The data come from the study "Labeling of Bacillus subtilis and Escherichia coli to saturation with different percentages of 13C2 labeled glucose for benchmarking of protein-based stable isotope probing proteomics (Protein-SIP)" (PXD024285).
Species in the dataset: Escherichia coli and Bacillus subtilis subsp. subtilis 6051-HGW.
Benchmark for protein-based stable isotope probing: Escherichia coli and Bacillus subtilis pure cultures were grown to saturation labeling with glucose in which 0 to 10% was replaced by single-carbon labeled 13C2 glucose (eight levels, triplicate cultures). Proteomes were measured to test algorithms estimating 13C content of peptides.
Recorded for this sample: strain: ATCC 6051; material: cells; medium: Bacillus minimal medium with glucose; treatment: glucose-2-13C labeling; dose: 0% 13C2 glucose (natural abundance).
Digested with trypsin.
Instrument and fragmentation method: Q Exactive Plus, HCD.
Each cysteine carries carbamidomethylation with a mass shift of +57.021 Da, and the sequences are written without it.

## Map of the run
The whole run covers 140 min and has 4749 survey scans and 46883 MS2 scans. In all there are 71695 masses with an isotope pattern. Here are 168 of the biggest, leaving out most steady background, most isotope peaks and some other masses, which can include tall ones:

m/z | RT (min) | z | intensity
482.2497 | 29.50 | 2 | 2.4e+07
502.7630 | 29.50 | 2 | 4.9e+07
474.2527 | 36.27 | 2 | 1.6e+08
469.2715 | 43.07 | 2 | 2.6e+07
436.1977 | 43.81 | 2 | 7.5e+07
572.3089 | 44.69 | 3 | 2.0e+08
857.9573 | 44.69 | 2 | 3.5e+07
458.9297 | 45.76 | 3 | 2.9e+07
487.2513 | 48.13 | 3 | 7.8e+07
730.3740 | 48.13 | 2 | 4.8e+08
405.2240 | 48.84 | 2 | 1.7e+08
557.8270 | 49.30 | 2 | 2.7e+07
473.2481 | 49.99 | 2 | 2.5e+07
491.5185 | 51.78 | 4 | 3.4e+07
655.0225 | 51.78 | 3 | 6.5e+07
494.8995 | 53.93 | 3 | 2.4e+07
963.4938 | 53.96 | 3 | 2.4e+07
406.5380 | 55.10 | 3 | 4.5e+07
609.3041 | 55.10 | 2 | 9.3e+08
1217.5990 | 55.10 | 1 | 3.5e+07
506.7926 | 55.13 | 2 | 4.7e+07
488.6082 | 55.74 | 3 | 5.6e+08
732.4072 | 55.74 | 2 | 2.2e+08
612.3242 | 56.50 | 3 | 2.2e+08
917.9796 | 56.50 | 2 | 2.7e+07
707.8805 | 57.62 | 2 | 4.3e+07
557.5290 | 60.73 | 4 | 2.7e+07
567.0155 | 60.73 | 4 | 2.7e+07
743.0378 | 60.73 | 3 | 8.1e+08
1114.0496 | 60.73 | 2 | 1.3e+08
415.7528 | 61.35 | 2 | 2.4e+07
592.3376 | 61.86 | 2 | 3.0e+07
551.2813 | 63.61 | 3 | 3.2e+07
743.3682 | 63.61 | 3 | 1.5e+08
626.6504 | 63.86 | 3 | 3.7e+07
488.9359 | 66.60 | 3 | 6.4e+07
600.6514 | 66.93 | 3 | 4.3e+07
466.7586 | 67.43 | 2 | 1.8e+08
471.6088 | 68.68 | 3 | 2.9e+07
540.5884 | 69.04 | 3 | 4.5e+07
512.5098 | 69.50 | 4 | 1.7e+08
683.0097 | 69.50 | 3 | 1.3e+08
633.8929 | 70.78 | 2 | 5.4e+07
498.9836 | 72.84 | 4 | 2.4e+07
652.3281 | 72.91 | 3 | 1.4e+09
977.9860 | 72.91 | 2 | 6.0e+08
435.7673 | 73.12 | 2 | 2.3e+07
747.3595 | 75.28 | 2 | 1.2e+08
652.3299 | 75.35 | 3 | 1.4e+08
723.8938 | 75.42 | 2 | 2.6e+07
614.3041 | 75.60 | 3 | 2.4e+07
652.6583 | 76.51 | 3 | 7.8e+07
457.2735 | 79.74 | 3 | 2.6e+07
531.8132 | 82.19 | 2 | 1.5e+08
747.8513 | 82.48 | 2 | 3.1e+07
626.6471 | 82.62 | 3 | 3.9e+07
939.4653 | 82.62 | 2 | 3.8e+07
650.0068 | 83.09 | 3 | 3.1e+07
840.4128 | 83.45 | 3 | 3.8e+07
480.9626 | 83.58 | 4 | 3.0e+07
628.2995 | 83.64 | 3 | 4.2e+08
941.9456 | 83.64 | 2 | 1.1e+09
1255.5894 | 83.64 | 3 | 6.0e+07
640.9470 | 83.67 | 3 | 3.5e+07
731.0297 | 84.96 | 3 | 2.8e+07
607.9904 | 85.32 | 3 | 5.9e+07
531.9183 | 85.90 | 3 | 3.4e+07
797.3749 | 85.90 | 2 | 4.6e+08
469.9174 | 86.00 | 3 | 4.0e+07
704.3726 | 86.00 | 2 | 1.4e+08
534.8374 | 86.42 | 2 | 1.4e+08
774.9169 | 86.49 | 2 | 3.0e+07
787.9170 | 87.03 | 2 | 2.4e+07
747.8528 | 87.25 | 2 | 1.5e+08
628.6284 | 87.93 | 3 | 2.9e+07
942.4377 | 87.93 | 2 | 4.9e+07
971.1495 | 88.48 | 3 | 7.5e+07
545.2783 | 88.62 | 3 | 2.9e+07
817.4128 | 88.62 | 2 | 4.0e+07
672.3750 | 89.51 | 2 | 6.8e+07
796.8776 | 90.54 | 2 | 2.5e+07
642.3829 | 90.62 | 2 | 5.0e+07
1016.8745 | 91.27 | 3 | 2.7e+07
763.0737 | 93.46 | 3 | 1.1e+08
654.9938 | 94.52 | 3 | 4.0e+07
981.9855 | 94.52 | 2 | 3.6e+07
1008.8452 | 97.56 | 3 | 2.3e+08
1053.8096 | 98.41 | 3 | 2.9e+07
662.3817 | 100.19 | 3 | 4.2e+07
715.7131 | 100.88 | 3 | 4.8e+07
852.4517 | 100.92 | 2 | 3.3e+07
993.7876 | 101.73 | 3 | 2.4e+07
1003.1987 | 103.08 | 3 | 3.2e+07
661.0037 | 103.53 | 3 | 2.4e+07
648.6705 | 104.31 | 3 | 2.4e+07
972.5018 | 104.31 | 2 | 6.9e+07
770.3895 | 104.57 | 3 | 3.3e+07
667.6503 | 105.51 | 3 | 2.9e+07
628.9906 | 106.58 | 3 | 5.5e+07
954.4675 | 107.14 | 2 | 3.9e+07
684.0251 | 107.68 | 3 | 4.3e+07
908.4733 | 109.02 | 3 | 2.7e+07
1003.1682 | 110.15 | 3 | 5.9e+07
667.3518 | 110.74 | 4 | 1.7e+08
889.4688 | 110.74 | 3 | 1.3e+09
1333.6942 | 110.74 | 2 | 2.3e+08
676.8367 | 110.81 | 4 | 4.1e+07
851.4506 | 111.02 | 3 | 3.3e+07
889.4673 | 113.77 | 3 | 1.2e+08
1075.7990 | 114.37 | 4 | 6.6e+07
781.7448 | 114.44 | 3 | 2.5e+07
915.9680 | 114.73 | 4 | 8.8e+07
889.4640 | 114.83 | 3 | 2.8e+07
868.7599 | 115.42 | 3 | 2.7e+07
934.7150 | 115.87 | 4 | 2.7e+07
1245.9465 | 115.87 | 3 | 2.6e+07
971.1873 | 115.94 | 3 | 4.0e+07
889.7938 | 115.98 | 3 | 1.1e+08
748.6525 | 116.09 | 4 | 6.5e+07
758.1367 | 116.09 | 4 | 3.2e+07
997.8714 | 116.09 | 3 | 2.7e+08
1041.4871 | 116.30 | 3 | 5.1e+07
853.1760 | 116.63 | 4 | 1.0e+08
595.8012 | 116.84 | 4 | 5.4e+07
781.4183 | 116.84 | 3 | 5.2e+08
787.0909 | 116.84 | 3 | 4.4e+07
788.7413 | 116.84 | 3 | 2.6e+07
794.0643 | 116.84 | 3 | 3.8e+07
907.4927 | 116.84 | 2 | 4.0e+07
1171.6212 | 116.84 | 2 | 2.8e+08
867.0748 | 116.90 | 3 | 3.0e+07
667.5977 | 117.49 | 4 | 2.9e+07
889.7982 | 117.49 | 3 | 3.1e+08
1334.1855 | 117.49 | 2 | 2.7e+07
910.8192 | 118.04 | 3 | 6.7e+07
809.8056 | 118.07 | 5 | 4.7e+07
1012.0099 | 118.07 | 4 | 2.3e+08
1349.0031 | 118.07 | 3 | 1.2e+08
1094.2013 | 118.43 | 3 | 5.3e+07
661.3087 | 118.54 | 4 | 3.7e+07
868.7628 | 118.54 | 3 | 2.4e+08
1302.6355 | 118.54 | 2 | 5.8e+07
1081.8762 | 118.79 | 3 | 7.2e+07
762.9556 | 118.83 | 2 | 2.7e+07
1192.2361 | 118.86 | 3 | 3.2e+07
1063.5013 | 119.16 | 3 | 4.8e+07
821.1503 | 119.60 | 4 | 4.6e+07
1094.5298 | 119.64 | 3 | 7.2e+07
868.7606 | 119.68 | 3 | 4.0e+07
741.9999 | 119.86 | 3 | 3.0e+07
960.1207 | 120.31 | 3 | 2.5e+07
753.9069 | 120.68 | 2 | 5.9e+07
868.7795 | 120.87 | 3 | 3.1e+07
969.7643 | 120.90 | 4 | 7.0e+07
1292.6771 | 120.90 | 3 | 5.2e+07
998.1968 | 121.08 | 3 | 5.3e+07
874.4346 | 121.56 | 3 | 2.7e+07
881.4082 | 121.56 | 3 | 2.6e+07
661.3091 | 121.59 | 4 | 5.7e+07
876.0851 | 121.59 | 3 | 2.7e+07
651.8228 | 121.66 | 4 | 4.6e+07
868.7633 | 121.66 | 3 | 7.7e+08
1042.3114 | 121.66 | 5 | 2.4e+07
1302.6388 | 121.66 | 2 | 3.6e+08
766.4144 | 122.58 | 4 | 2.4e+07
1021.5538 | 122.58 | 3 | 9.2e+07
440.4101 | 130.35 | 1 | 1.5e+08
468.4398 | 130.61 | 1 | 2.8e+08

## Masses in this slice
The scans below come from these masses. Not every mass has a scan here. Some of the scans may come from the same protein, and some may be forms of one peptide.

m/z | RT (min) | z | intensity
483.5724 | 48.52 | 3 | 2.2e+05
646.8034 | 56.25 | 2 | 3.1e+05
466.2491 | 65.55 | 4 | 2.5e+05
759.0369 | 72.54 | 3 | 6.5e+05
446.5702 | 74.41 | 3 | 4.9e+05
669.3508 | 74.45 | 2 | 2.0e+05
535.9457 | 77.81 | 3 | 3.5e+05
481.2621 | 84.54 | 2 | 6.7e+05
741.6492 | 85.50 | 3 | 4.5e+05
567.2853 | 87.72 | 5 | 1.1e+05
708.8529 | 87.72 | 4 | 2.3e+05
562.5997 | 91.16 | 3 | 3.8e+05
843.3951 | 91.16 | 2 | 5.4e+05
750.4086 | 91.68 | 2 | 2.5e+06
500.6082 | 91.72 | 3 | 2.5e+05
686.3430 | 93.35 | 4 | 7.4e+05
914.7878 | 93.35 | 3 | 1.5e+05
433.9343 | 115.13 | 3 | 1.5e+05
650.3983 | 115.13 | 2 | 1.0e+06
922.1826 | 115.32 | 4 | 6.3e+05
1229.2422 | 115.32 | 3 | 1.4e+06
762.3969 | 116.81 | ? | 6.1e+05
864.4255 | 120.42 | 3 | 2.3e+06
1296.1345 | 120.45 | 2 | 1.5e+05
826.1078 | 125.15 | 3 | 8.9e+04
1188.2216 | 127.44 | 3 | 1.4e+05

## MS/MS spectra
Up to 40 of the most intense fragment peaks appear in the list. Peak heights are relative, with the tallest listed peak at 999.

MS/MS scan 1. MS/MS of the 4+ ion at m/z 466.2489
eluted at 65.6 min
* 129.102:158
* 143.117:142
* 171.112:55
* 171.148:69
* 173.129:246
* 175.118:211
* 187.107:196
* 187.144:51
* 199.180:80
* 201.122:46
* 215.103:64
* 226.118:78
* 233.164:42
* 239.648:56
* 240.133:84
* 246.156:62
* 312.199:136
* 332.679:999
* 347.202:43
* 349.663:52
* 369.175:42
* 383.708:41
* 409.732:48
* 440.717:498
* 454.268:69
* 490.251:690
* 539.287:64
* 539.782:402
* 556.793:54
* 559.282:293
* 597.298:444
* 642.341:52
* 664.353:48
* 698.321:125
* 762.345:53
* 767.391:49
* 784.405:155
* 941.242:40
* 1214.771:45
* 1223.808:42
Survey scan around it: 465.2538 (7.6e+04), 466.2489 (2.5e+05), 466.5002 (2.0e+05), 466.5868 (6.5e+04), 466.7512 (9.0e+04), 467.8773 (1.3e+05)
Leading candidate: QKEIGLDVVTDGEFRR (prob. 90%)
From: Uncharacterized protein YxjH (yxjH, P42319)
Fragment ions: 143.12 = int. IG-CO | 171.11 = int. IG | 173.13 = int. VT-CO | 175.12 = y1 | 187.11 = int. DV-CO | 201.12 = int. VT | 215.10 = int. DV | 239.65 = y3++ | 240.13 = b2-NH3 | 332.68 = y5++ | 369.18 = b3-NH3 | 383.71 = b7-H2O++ | 440.72 = y7++ | 490.25 = y8++ | 539.29 = b5-NH3 | 539.78 = y9++ | 597.30 = y10++ | 664.35 = y5 | 762.35 = y6-NH3 | 767.39 = b7-NH3 | 784.41 = b7

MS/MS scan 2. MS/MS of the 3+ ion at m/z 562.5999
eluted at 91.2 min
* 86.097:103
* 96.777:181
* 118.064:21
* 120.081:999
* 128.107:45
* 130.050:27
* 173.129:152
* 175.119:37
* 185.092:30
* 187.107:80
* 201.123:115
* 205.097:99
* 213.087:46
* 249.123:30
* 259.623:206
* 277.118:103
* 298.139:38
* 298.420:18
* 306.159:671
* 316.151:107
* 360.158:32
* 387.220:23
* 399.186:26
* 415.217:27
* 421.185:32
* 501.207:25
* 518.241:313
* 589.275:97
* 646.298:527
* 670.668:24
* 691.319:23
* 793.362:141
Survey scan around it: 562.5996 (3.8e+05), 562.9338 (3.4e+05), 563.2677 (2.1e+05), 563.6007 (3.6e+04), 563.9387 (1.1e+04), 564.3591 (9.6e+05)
Leading candidate: VTDVFETTFGAPDMR (prob. 99%)
From: Uncharacterized protein YhfF (yhfF, O07604)
Fragment ions: 120.08 = immonium F | 173.13 = a2 | 175.12 = y1 | 185.09 = int. PD-CO | 201.12 = b2 | 205.10 = int. FG | 213.09 = int. PD | 249.12 = int. TF | 259.62 = y4++ | 277.12 = int. FE | 298.14 = b3-H2O | 306.16 = y2 | 316.15 = b3 | 415.22 = b4 | 421.19 = y3 | 501.21 = y4-NH3 | 518.24 = y4 | 589.28 = y5 | 646.30 = y6 | 793.36 = y7

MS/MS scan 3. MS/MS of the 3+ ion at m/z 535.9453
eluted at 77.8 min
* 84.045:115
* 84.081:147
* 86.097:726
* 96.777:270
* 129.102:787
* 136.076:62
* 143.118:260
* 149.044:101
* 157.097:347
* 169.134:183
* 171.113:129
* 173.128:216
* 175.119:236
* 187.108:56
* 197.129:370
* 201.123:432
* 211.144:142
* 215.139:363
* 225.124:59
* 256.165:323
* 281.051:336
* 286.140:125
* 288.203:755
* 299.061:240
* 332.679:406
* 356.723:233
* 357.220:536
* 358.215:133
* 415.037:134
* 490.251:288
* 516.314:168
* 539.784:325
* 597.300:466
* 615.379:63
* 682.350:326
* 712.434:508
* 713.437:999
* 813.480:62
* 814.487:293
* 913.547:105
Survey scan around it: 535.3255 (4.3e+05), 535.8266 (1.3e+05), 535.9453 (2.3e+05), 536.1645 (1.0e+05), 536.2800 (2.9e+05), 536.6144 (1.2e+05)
Against scan 1, the neutral mass is about 256.15 Da lighter. The peaks in common include scan 1's y1, y5++, y8++, y9++ and y10++.
Leading candidate: EIGLDVVTDGEFRR (prob. 90%)
From: Uncharacterized protein YxjH (yxjH, P42319)
Fragment ions: 84.05 = immonium E-H2O | 86.10 = immonium L/I | 175.12 = y1 | 215.14 = a2 | 225.12 = b2-H2O | 286.14 = int. GLD | 332.68 = y5++ | 490.25 = y8++ | 539.78 = y9++ | 597.30 = y10++ | 682.35 = y12++
Probable second peptide in the scan: GVVTPVIDLR/2 at m/z 534.82, with 157.10 = b2 | 256.17 = b3 | 288.20 = y2 | 516.31 = y4 | 615.38 = y5 | 712.43 = y6 | 813.48 = y7

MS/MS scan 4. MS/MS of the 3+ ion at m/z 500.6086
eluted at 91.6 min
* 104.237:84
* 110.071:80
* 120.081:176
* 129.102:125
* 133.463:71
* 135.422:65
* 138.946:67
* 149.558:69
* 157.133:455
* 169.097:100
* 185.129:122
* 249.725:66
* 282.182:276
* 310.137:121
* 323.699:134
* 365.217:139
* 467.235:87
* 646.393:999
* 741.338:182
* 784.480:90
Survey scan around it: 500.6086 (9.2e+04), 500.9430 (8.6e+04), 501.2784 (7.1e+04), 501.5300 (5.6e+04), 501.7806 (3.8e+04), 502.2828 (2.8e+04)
Leading candidate: ALGGDPETLPAIFAK (prob. 90%)
From: Uncharacterized protein YxjH (yxjH, P42319)
Fragment ions: 120.08 = immonium F | 129.10 = y1-H2O | 157.13 = a2 | 169.10 = int. PA | 185.13 = b2 | 282.18 = int. LPA | 323.70 = y6++ | 365.22 = y3 | 646.39 = y6 | 741.34 = b8

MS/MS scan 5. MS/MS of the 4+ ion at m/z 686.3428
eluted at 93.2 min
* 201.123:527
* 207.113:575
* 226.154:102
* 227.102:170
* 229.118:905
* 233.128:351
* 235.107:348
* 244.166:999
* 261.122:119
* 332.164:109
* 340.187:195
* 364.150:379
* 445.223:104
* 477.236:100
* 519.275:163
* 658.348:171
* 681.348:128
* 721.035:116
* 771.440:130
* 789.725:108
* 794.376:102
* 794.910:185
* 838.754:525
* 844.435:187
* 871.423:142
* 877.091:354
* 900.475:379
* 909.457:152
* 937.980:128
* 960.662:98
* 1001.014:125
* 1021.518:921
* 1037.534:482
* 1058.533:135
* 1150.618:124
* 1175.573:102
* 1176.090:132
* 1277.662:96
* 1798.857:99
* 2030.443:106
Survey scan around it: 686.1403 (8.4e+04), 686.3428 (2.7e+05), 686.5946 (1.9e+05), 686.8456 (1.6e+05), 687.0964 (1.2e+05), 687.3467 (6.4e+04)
Leading candidate: LDFTSHPALGDYQFLHEIAGNATPK (prob. 99%)
From: Uncharacterized protein YxjH (yxjH, P42319)
Fragment ions: 201.12 = a2 | 226.15 = y2-H2O | 229.12 = b2 | 244.17 = y2 | 364.15 = int. DFT | 477.24 = b4 | 519.28 = y10++ | 658.35 = y7 | 681.35 = y19+++ | 771.44 = y8 | 789.73 = y22+++ | 794.91 = y14++ | 838.75 = y23+++ | 877.09 = y24+++ | 900.48 = y9 | 1021.52 = y19++ | 1037.53 = y10 | 1150.62 = y11 | 1175.57 = y22-NH3++

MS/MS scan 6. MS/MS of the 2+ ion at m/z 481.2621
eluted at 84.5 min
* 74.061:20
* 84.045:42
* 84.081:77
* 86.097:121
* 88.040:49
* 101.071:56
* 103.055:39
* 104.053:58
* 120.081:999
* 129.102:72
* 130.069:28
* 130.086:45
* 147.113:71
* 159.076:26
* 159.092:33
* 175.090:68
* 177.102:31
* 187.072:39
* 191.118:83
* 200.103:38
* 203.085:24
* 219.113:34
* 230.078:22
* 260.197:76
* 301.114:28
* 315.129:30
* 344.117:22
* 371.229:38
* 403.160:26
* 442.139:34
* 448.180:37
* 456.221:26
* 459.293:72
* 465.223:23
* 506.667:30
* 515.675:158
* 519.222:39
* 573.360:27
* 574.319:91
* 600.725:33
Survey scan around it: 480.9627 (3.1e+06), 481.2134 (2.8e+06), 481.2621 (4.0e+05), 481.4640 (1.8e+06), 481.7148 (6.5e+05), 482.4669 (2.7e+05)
Leading candidate: MAWAELIK (prob. 99%)
From: Uncharacterized protein YhfF (yhfF, O07604)
Fragment ions: 84.05 = immonium E-H2O | 84.08 = immonium K-NH3 | 86.10 = immonium L/I | 104.05 = immonium M | 129.10 = y1-H2O | 130.09 = y1-NH3 | 147.11 = y1 | 159.09 = immonium W | 175.09 = a2 | 203.09 = b2 | 260.20 = y2 | 573.36 = y5

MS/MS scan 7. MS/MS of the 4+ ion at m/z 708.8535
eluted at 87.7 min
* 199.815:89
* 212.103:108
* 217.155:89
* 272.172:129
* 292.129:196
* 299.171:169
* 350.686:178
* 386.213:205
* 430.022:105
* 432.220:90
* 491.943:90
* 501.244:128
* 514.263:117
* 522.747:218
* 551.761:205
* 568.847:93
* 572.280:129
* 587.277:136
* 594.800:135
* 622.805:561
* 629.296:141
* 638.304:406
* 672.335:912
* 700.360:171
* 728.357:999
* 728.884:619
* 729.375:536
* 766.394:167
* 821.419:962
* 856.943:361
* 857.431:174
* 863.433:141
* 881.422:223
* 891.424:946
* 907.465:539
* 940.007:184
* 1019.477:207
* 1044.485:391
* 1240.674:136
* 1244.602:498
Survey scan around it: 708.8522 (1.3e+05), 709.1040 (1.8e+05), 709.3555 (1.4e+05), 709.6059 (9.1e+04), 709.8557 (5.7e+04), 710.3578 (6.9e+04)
Leading candidate: DELRDVYQTAGQLVTVYDKHDNPR (prob. 99%)
From: Uncharacterized protein YhfF (yhfF, O07604)
Fragment ions: 212.10 = int. NP | 272.17 = y2 | 292.13 = int. YQ | 299.17 = int. GQL | 386.21 = y3 | 501.24 = y4 | 514.26 = b4 | 522.75 = y8++ | 551.76 = b9-H2O++ | 572.28 = y9++ | 587.28 = b10-H2O++ | 622.81 = y10++ | 629.30 = b5 | 638.30 = y5 | 672.34 = y11++ | 700.36 = a6 | 728.36 = b6 | 728.88 = y12++ | 766.39 = y6 | 821.42 = y14++ | 856.94 = y15++ | 863.43 = y22+++ | 881.42 = y7 | 891.42 = b7 | 907.47 = y16++ | 1019.48 = b8 | 1044.49 = y8 | 1244.60 = y10

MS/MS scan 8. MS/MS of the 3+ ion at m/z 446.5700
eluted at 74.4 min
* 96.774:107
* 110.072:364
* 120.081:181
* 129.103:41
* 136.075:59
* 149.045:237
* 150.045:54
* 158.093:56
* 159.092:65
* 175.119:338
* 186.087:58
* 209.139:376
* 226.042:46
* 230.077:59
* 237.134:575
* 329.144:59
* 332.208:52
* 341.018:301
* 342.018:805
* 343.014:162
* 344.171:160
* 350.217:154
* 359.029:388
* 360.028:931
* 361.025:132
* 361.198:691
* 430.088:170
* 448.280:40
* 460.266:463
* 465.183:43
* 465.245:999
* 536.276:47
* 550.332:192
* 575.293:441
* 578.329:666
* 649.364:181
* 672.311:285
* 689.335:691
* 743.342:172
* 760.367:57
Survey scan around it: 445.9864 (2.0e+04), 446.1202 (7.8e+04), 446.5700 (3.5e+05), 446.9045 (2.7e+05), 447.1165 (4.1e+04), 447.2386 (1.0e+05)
Leading candidate: HVIDIANDVWR (prob. 99%)
From: Uncharacterized protein YxjH (yxjH, P42319)
Fragment ions: 110.07 = immonium H | 158.09 = y1-NH3 | 159.09 = immonium W | 175.12 = y1 | 186.09 = int. AN | 209.14 = a2 | 230.08 = int. ND | 237.13 = b2 | 329.14 = int. NDV | 332.21 = b3-H2O | 344.17 = y2-NH3 | 350.22 = b3 | 361.20 = y2 | 460.27 = y3 | 465.25 = b4 | 550.33 = a5 | 575.29 = y4 | 578.33 = b5 | 649.36 = b6 | 672.31 = y5-NH3 | 689.34 = y5 | 743.34 = y6-NH3 | 760.37 = y6

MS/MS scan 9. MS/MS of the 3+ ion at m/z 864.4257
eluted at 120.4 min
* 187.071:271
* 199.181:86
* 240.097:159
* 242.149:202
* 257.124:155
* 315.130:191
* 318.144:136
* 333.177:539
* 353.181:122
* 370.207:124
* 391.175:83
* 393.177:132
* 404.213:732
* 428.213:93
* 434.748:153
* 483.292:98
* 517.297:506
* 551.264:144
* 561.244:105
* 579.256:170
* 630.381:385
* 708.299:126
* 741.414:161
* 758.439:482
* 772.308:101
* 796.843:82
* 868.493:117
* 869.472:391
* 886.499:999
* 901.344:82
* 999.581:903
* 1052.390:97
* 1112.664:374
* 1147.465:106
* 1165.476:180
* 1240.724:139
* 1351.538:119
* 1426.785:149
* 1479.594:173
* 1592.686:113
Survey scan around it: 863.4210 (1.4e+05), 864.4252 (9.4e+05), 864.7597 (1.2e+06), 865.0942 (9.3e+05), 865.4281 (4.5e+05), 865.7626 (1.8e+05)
Leading candidate: STFGWEGDDGLGEQLIQQILAGEK (prob. 99%)
From: Uncharacterized protein YhfF (yhfF, O07604)
Fragment ions: 187.07 = int. EG | 242.15 = int. QL | 257.12 = int. QQ | 315.13 = int. GEQ | 318.14 = b3-H2O | 333.18 = y3 | 370.21 = int. IQQ | 391.18 = int. FGW | 393.18 = b4 | 404.21 = y4 | 428.21 = int. LGEQ | 434.75 = y8-H2O++ | 483.29 = int. QLIQ | 517.30 = y5 | 551.26 = a5 | 561.24 = b5-H2O | 579.26 = b5 | 630.38 = y6 | 708.30 = b6 | 741.41 = y7-NH3 | 758.44 = y7 | 868.49 = y8-H2O | 869.47 = y8-NH3 | 886.50 = y8 | 999.58 = y9 | 1052.39 = b10 | 1112.66 = y10 | 1147.47 = b11-H2O | 1165.48 = b11 | 1240.72 = y11 | 1351.54 = b13 | 1426.79 = y13 | 1479.59 = b14 | 1592.69 = b15

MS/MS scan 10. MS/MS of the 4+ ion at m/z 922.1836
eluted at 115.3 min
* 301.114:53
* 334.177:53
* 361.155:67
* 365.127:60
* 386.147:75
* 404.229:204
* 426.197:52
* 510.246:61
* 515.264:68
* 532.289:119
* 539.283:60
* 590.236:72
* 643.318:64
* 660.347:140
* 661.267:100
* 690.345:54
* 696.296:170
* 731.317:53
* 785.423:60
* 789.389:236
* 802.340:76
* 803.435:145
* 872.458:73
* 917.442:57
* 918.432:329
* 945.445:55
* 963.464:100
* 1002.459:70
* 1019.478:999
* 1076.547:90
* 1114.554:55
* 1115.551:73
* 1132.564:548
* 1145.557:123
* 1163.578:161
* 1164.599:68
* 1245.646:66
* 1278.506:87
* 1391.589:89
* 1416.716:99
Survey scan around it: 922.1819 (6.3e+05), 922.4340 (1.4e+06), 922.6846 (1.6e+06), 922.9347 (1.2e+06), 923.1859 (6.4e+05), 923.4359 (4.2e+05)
Leading candidate: FVSLDQLCLSPQCGFASTEEGNLLTEEQQWAK (prob. 90%)
From: Uncharacterized protein YxjH (yxjH, P42319)
Fragment ions: 301.11 = int. EGN | 334.18 = b3 | 361.16 = int. CLS | 365.13 = int. CGF | 386.15 = int. PQC | 404.23 = y3 | 510.25 = y8++ | 515.26 = y4-NH3 | 532.29 = y4 | 590.24 = int. PQCGF | 643.32 = y5-NH3 | 660.35 = y5 | 690.35 = b6 | 785.42 = b7-H2O | 789.39 = y6 | 803.44 = b7 | 918.43 = y7 | 945.45 = b8-H2O | 963.46 = b8 | 1002.46 = y8-NH3 | 1019.48 = y8 | 1076.55 = b9 | 1114.55 = y9-H2O | 1115.55 = y9-NH3 | 1132.56 = y9 | 1145.56 = b10-H2O | 1163.58 = b10 | 1245.65 = y10 | 1416.72 = y12

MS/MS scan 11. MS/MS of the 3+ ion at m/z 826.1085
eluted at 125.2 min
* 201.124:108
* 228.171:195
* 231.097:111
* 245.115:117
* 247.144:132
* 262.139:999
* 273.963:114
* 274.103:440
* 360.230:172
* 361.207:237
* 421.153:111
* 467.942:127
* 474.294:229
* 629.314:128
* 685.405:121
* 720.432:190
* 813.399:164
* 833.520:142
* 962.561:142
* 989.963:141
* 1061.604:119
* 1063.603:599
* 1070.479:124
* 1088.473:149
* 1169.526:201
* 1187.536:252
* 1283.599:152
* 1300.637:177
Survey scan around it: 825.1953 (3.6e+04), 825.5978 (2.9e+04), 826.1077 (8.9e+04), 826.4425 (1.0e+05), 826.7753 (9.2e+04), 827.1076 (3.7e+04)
Leading candidate: SGELELNEDTVLITELFVLVKD (prob. 99%)
From: Uncharacterized protein YhfF (yhfF, O07604)
Fragment ions: 201.12 = int. TV | 228.17 = int. VK | 231.10 = int. TE | 245.12 = y2-NH3 | 247.14 = int. FV | 262.14 = y2 | 274.10 = b3 | 360.23 = int. LFV | 361.21 = y3 | 474.29 = y4 | 629.31 = b6 | 720.43 = y6 | 833.52 = y7 | 962.56 = y8 | 1063.60 = y9 | 1070.48 = b10-H2O | 1088.47 = b10 | 1169.53 = b11-H2O | 1187.54 = b11 | 1283.60 = b12-NH3 | 1300.64 = b12

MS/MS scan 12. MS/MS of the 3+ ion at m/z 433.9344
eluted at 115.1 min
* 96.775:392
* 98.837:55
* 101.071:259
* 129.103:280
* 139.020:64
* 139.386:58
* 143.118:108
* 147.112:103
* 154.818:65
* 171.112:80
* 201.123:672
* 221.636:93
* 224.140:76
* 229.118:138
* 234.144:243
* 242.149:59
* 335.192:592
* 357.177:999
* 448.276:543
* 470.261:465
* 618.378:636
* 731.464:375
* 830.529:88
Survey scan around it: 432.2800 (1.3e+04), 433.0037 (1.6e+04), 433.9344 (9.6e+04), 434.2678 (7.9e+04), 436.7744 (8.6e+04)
Leading candidate: DLQIVLGLITSK (prob. 99%)
From: Uncharacterized protein YxjH (yxjH, P42319)
Fragment ions: 101.07 = immonium Q | 129.10 = y1-H2O | 143.12 = int. LG-CO | 147.11 = y1 | 171.11 = int. LG | 201.12 = a2 | 229.12 = b2 | 234.14 = y2 | 242.15 = int. LQ | 335.19 = y3 | 357.18 = b3 | 448.28 = y4 | 470.26 = b4 | 618.38 = y6 | 731.46 = y7 | 830.53 = y8

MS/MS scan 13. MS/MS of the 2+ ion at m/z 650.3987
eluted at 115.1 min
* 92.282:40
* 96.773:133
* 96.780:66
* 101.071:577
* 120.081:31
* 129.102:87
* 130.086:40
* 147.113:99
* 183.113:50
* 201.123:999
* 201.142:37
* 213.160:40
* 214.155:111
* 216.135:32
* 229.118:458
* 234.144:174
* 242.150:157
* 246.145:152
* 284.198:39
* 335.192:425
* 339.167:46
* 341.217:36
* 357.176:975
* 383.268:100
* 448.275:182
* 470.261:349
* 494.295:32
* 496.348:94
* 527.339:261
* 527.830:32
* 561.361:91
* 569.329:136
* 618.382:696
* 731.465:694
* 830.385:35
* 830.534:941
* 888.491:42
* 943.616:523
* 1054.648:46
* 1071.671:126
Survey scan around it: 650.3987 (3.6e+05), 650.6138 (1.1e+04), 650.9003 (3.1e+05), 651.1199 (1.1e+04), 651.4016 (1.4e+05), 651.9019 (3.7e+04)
Same neutral mass as scan 12, at another charge and at about the same time. Shared peaks include that scan's b4, y1, y2, y3, y4, y6, y7 and y8.
Leading candidate: DLQIVLGLITSK (prob. 99%)
From: Uncharacterized protein YxjH (yxjH, P42319)
Fragment ions: 101.07 = immonium Q | 129.10 = y1-H2O | 130.09 = y1-NH3 | 147.11 = y1 | 201.12 = a2 | 213.16 = int. IV | 214.16 = int. LQ-CO | 216.14 = y2-H2O | 229.12 = b2 | 234.14 = y2 | 242.15 = int. LQ | 284.20 = int. LGL | 335.19 = y3 | 339.17 = b3-H2O | 341.22 = int. QIV | 357.18 = b3 | 448.28 = y4 | 470.26 = b4 | 527.34 = y10-H2O++ | 527.83 = y10-NH3++ | 561.36 = y5 | 569.33 = b5 | 618.38 = y6 | 731.47 = y7 | 830.53 = y8 | 943.62 = y9 | 1054.65 = y10-NH3 | 1071.67 = y10

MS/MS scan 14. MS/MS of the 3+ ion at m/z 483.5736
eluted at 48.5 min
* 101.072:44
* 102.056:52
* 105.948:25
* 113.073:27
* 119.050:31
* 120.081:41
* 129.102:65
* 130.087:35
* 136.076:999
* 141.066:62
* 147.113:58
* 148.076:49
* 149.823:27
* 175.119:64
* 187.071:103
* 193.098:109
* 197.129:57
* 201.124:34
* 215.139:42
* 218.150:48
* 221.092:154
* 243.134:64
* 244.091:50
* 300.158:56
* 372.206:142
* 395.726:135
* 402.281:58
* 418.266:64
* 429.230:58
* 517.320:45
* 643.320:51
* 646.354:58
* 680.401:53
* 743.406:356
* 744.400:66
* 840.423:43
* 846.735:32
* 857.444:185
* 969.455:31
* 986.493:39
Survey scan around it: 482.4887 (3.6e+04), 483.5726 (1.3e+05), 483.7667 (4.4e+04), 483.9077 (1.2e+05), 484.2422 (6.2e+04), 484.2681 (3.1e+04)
Leading candidate: YGELENPEDVKR (prob. 99%)
From: Uncharacterized protein YxjH (yxjH, P42319)
Fragment ions: 102.06 = immonium E | 136.08 = immonium Y | 175.12 = y1 | 187.07 = int. GE | 193.10 = a2 | 215.14 = int. EL-CO | 221.09 = b2 | 243.13 = int. EL | 244.09 = int. EN | 300.16 = int. GEL | 372.21 = y6++ | 402.28 = y3 | 429.23 = y7++ | 643.32 = y11++ | 646.35 = y5 | 743.41 = y6 | 840.42 = y7-NH3 | 857.44 = y7 | 969.46 = y8-NH3 | 986.49 = y8

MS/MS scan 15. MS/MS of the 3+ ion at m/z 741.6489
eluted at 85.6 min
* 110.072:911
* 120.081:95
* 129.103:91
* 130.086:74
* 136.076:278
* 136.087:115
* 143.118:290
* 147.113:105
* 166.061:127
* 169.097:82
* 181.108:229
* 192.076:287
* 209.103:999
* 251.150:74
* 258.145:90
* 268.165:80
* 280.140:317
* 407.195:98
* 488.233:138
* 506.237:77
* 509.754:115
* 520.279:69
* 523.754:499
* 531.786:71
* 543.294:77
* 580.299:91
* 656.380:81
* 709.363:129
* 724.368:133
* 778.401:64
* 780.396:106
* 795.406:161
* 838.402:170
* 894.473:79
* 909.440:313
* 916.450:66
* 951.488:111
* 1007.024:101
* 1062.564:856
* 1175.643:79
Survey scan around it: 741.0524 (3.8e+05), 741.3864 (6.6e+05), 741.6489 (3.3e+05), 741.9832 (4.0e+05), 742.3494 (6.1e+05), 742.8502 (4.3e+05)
Leading candidate: GIYDDQEEYFHDMAQAYK (prob. 60%)
From: Uncharacterized protein YxjH (yxjH, P42319), if the peptide is right
Fragment ions: 110.07 = immonium H | 120.08 = immonium F | 129.10 = y1-H2O | 130.09 = y1-NH3 | 136.08 = immonium Y | 143.12 = a2 | 147.11 = y1 | 580.30 = y5

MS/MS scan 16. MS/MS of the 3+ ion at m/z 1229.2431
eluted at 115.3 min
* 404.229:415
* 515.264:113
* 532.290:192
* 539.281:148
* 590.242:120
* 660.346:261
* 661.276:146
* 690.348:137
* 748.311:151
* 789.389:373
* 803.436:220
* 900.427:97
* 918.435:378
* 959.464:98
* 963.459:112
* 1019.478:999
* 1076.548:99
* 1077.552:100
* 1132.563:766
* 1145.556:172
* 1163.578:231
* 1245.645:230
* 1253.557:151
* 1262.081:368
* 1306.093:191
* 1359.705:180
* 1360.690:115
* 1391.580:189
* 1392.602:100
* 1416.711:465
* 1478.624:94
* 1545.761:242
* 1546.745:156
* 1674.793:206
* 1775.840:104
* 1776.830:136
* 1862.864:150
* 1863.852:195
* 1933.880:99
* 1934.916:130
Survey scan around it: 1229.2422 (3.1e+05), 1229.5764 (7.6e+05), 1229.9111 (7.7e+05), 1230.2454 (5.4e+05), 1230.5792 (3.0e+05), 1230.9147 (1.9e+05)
Same neutral mass as scan 10, in a different charge state and at about the same time. The peaks in common include that scan's y4, y5, y6, y7, y8, y9, y10 and y12.
Leading candidate: FVSLDQLCLSPQCGFASTEEGNLLTEEQQWAK (prob. 99%)
From: Uncharacterized protein YxjH (yxjH, P42319)
Fragment ions: 404.23 = y3 | 515.26 = y4-NH3 | 532.29 = y4 | 590.24 = int. PQCGF | 660.35 = y5 | 661.28 = int. PQCGFA | 690.35 = b6 | 789.39 = y6 | 803.44 = b7 | 900.43 = y7-H2O | 918.44 = y7 | 963.46 = b8 | 1019.48 = y8 | 1076.55 = b9 | 1077.55 = b9 iso1 | 1132.56 = y9 | 1145.56 = b10-H2O | 1163.58 = b10 | 1245.65 = y10 | 1253.56 = y22-NH3++ | 1262.08 = y22++ | 1359.71 = y11 | 1416.71 = y12 | 1545.76 = y13 | 1674.79 = y14 | 1775.84 = y15 | 1776.83 = y15 iso1 | 1862.86 = y16 | 1863.85 = y16 iso1

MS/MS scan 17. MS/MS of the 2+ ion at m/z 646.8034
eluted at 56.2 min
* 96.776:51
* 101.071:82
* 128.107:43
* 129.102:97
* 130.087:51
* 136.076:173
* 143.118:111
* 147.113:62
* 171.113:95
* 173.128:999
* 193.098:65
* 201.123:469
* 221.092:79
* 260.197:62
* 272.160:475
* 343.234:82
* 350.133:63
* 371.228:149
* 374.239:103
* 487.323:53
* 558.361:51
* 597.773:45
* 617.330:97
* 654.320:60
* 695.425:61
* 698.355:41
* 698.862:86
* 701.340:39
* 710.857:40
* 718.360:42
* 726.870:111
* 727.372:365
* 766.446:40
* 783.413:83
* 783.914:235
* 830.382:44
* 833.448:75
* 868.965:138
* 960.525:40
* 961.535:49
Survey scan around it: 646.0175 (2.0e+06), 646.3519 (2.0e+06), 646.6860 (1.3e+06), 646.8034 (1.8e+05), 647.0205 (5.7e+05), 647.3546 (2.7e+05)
Against scan 14, the neutral mass is about 156.11 Da lighter. Shared peaks include that scan's b2. Moved by the same mass: that scan's y7 to 701.34 (y6 here), y8 to 830.38 (y7 here).
Leading candidate: YGELENPEDVK (prob. 90%)
From: Uncharacterized protein YxjH (yxjH, P42319)
Fragment ions: 129.10 = y1-H2O | 130.09 = y1-NH3 | 136.08 = immonium Y | 147.11 = y1 | 193.10 = a2 | 221.09 = b2 | 350.13 = b3 | 701.34 = y6 | 830.38 = y7
Probable second peptide in the scan: TVAVIGYGSQGHAHALNLK/3 at m/z 646.02, with 201.12 = b2 | 260.20 = y2 | 272.16 = b3 | 371.23 = b4 | 374.24 = y3 | 487.32 = y4 | 558.36 = y5

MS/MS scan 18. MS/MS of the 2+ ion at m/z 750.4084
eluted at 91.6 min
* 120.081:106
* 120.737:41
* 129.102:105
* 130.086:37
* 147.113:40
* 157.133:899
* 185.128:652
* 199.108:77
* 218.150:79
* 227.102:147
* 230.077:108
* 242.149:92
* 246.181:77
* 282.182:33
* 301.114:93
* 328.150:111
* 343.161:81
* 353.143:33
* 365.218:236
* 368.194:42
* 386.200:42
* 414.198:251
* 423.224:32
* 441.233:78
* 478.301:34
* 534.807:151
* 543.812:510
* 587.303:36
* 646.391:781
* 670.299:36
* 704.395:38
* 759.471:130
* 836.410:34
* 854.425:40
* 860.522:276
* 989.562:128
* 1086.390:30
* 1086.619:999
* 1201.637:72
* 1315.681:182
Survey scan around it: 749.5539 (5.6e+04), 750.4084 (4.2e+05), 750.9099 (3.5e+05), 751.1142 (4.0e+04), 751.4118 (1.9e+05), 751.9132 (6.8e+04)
Same neutral mass as scan 4, at another charge and at about the same time. Recurring here: that scan's b2, y3 and y6.
Leading candidate: ALGGDPETLPAIFAK (prob. 99%)
From: Uncharacterized protein YxjH (yxjH, P42319)
Fragment ions: 120.08 = immonium F | 129.10 = y1-H2O | 130.09 = y1-NH3 | 147.11 = y1 | 157.13 = a2 | 185.13 = b2 | 199.11 = int. PE-CO | 218.15 = y2 | 227.10 = int. PE | 230.08 = int. GGD | 242.15 = b3 | 282.18 = int. LPA | 328.15 = int. PET | 343.16 = int. LGGD | 365.22 = y3 | 386.20 = a5 | 414.20 = b5 | 441.23 = int. PETL | 478.30 = y4 | 534.81 = y10-H2O++ | 543.81 = y10++ | 646.39 = y6 | 759.47 = y7 | 836.41 = b9-H2O | 854.43 = b9 | 860.52 = y8 | 989.56 = y9 | 1086.62 = y10 | 1201.64 = y11 | 1315.68 = y13

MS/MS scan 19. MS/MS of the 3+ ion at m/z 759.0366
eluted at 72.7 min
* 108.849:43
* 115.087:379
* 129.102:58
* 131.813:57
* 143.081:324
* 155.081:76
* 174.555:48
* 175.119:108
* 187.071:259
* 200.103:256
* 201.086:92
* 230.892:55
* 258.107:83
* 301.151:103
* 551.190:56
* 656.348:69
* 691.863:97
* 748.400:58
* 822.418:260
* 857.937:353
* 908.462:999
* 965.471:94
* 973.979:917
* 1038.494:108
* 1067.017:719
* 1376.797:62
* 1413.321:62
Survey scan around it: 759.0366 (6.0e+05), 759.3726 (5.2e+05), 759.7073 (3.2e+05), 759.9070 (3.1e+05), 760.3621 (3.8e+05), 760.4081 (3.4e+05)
Leading candidate: AAGEMTAEQLRDIENQEITR (prob. 90%)
From: Uncharacterized protein YxjH (yxjH, P42319)
Fragment ions: 115.09 = a2 | 143.08 = b2 | 175.12 = y1 | 187.07 = int. GE | 200.10 = b3 | 201.09 = int. AE | 258.11 = int. EQ | 822.42 = y13++ | 857.94 = y14++ | 908.46 = y15++ | 965.47 = y16-NH3++ | 973.98 = y16++ | 1038.49 = y17++ | 1067.02 = y18++

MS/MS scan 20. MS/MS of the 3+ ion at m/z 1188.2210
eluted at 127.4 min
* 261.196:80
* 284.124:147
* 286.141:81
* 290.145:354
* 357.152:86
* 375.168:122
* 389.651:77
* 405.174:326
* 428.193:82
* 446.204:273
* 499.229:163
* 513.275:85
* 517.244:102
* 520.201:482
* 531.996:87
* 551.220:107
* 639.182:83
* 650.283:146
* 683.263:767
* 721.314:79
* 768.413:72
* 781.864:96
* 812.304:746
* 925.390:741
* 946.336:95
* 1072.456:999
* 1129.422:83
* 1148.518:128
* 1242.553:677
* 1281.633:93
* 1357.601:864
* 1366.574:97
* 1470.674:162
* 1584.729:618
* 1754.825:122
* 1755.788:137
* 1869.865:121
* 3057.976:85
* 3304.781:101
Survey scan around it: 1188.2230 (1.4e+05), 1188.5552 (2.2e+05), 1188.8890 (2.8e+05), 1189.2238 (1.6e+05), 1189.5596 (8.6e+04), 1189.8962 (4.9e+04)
Leading candidate: STWAASGGYDAVAETILDGLNLDGLFLEYDDDR (prob. 99%)
From: Uncharacterized protein YxjH (yxjH, P42319)
Fragment ions: 286.14 = int. DAV | 290.15 = y2 | 357.15 = b3-H2O | 375.17 = b3 | 405.17 = y3 | 428.19 = b4-H2O | 446.20 = b4 | 499.23 = b5-H2O | 517.24 = b5 | 520.20 = y4 | 683.26 = y5 | 812.30 = y6 | 925.39 = y7 | 1072.46 = y8 | 1148.52 = b12-H2O | 1242.55 = y10 | 1357.60 = y11 | 1366.57 = b14 | 1470.67 = y12 | 1584.73 = y13 | 1754.83 = y15 | 1869.87 = y16

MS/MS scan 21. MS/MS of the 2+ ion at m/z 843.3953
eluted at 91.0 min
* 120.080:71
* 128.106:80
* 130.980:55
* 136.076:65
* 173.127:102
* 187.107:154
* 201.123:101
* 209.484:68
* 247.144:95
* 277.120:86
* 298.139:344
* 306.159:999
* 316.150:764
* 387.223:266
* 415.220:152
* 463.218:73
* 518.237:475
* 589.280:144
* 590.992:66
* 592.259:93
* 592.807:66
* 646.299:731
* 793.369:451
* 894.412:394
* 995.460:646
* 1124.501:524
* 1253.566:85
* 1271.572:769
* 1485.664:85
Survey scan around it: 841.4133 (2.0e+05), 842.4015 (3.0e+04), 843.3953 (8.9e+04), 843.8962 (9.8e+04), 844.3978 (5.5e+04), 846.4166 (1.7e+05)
Same neutral mass as scan 2, at another charge and at about the same time. Recurring here: that scan's b2, b3, b4, y2, y4, y5, y6 and y7.
Leading candidate: VTDVFETTFGAPDMR (prob. 99%)
From: Uncharacterized protein YhfF (yhfF, O07604)
Fragment ions: 120.08 = immonium F | 173.13 = a2 | 201.12 = b2 | 247.14 = int. VF | 277.12 = int. FE | 298.14 = b3-H2O | 306.16 = y2 | 316.15 = b3 | 387.22 = a4 | 415.22 = b4 | 463.22 = int. TDVF | 518.24 = y4 | 589.28 = y5 | 646.30 = y6 | 793.37 = y7 | 894.41 = y8 | 995.46 = y9 | 1124.50 = y10 | 1253.57 = y11-H2O | 1271.57 = y11 | 1485.66 = y13

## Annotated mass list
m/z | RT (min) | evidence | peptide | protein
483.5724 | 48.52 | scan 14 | YGELENPEDVKR | yxjH
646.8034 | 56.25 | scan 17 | YGELENPEDVK | yxjH
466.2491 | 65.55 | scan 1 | QKEIGLDVVTDGEFRR | yxjH
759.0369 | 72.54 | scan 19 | AAGEMTAEQLRDIENQEITR | yxjH
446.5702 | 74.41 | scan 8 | HVIDIANDVWR | yxjH
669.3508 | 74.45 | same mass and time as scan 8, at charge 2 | HVIDIANDVWR | yxjH
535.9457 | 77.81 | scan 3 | EIGLDVVTDGEFRR | yxjH
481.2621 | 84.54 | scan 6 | MAWAELIK | yhfF
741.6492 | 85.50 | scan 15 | GIYDDQEEYFHDMAQAYK (uncertain) | yxjH, if the peptide is right
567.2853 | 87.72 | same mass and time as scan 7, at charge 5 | DELRDVYQTAGQLVTVYDKHDNPR | yhfF
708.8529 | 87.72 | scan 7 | DELRDVYQTAGQLVTVYDKHDNPR | yhfF
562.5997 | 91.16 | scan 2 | VTDVFETTFGAPDMR | yhfF
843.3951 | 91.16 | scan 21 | VTDVFETTFGAPDMR | yhfF
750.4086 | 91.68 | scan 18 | ALGGDPETLPAIFAK | yxjH
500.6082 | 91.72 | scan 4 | ALGGDPETLPAIFAK | yxjH
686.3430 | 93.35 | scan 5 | LDFTSHPALGDYQFLHEIAGNATPK | yxjH
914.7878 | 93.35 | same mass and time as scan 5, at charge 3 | LDFTSHPALGDYQFLHEIAGNATPK | yxjH
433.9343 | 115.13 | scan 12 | DLQIVLGLITSK | yxjH
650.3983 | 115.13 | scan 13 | DLQIVLGLITSK | yxjH
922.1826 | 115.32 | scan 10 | FVSLDQLCLSPQCGFASTEEGNLLTEEQQWAK | yxjH
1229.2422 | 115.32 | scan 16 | FVSLDQLCLSPQCGFASTEEGNLLTEEQQWAK | yxjH
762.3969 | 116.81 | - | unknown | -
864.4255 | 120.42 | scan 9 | STFGWEGDDGLGEQLIQQILAGEK | yhfF
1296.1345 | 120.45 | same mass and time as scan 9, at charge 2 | STFGWEGDDGLGEQLIQQILAGEK | yhfF
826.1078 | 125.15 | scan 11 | SGELELNEDTVLITELFVLVKD | yhfF
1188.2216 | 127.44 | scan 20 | STWAASGGYDAVAETILDGLNLDGLFLEYDDDR | yxjH

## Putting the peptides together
- Scans 1, 3, 4, 5, 8, 10, 12, 13, 14, 16, 17, 18, 19 and 20: 11 peptides of Uncharacterized protein YxjH (yxjH, P42319). These scans cover residues 42-61, 66-81, 122-146, 216-230, 256-288, 302-325, 333-364 and 367-377 of its 377 residues. Scan 15 may belong here too.
- Scans 2, 6, 7, 9, 11 and 21: 5 peptides of Uncharacterized protein YhfF (yhfF, O07604). These scans cover residues 8-31, 44-67, 72-86 and 106-135 of its 135 residues.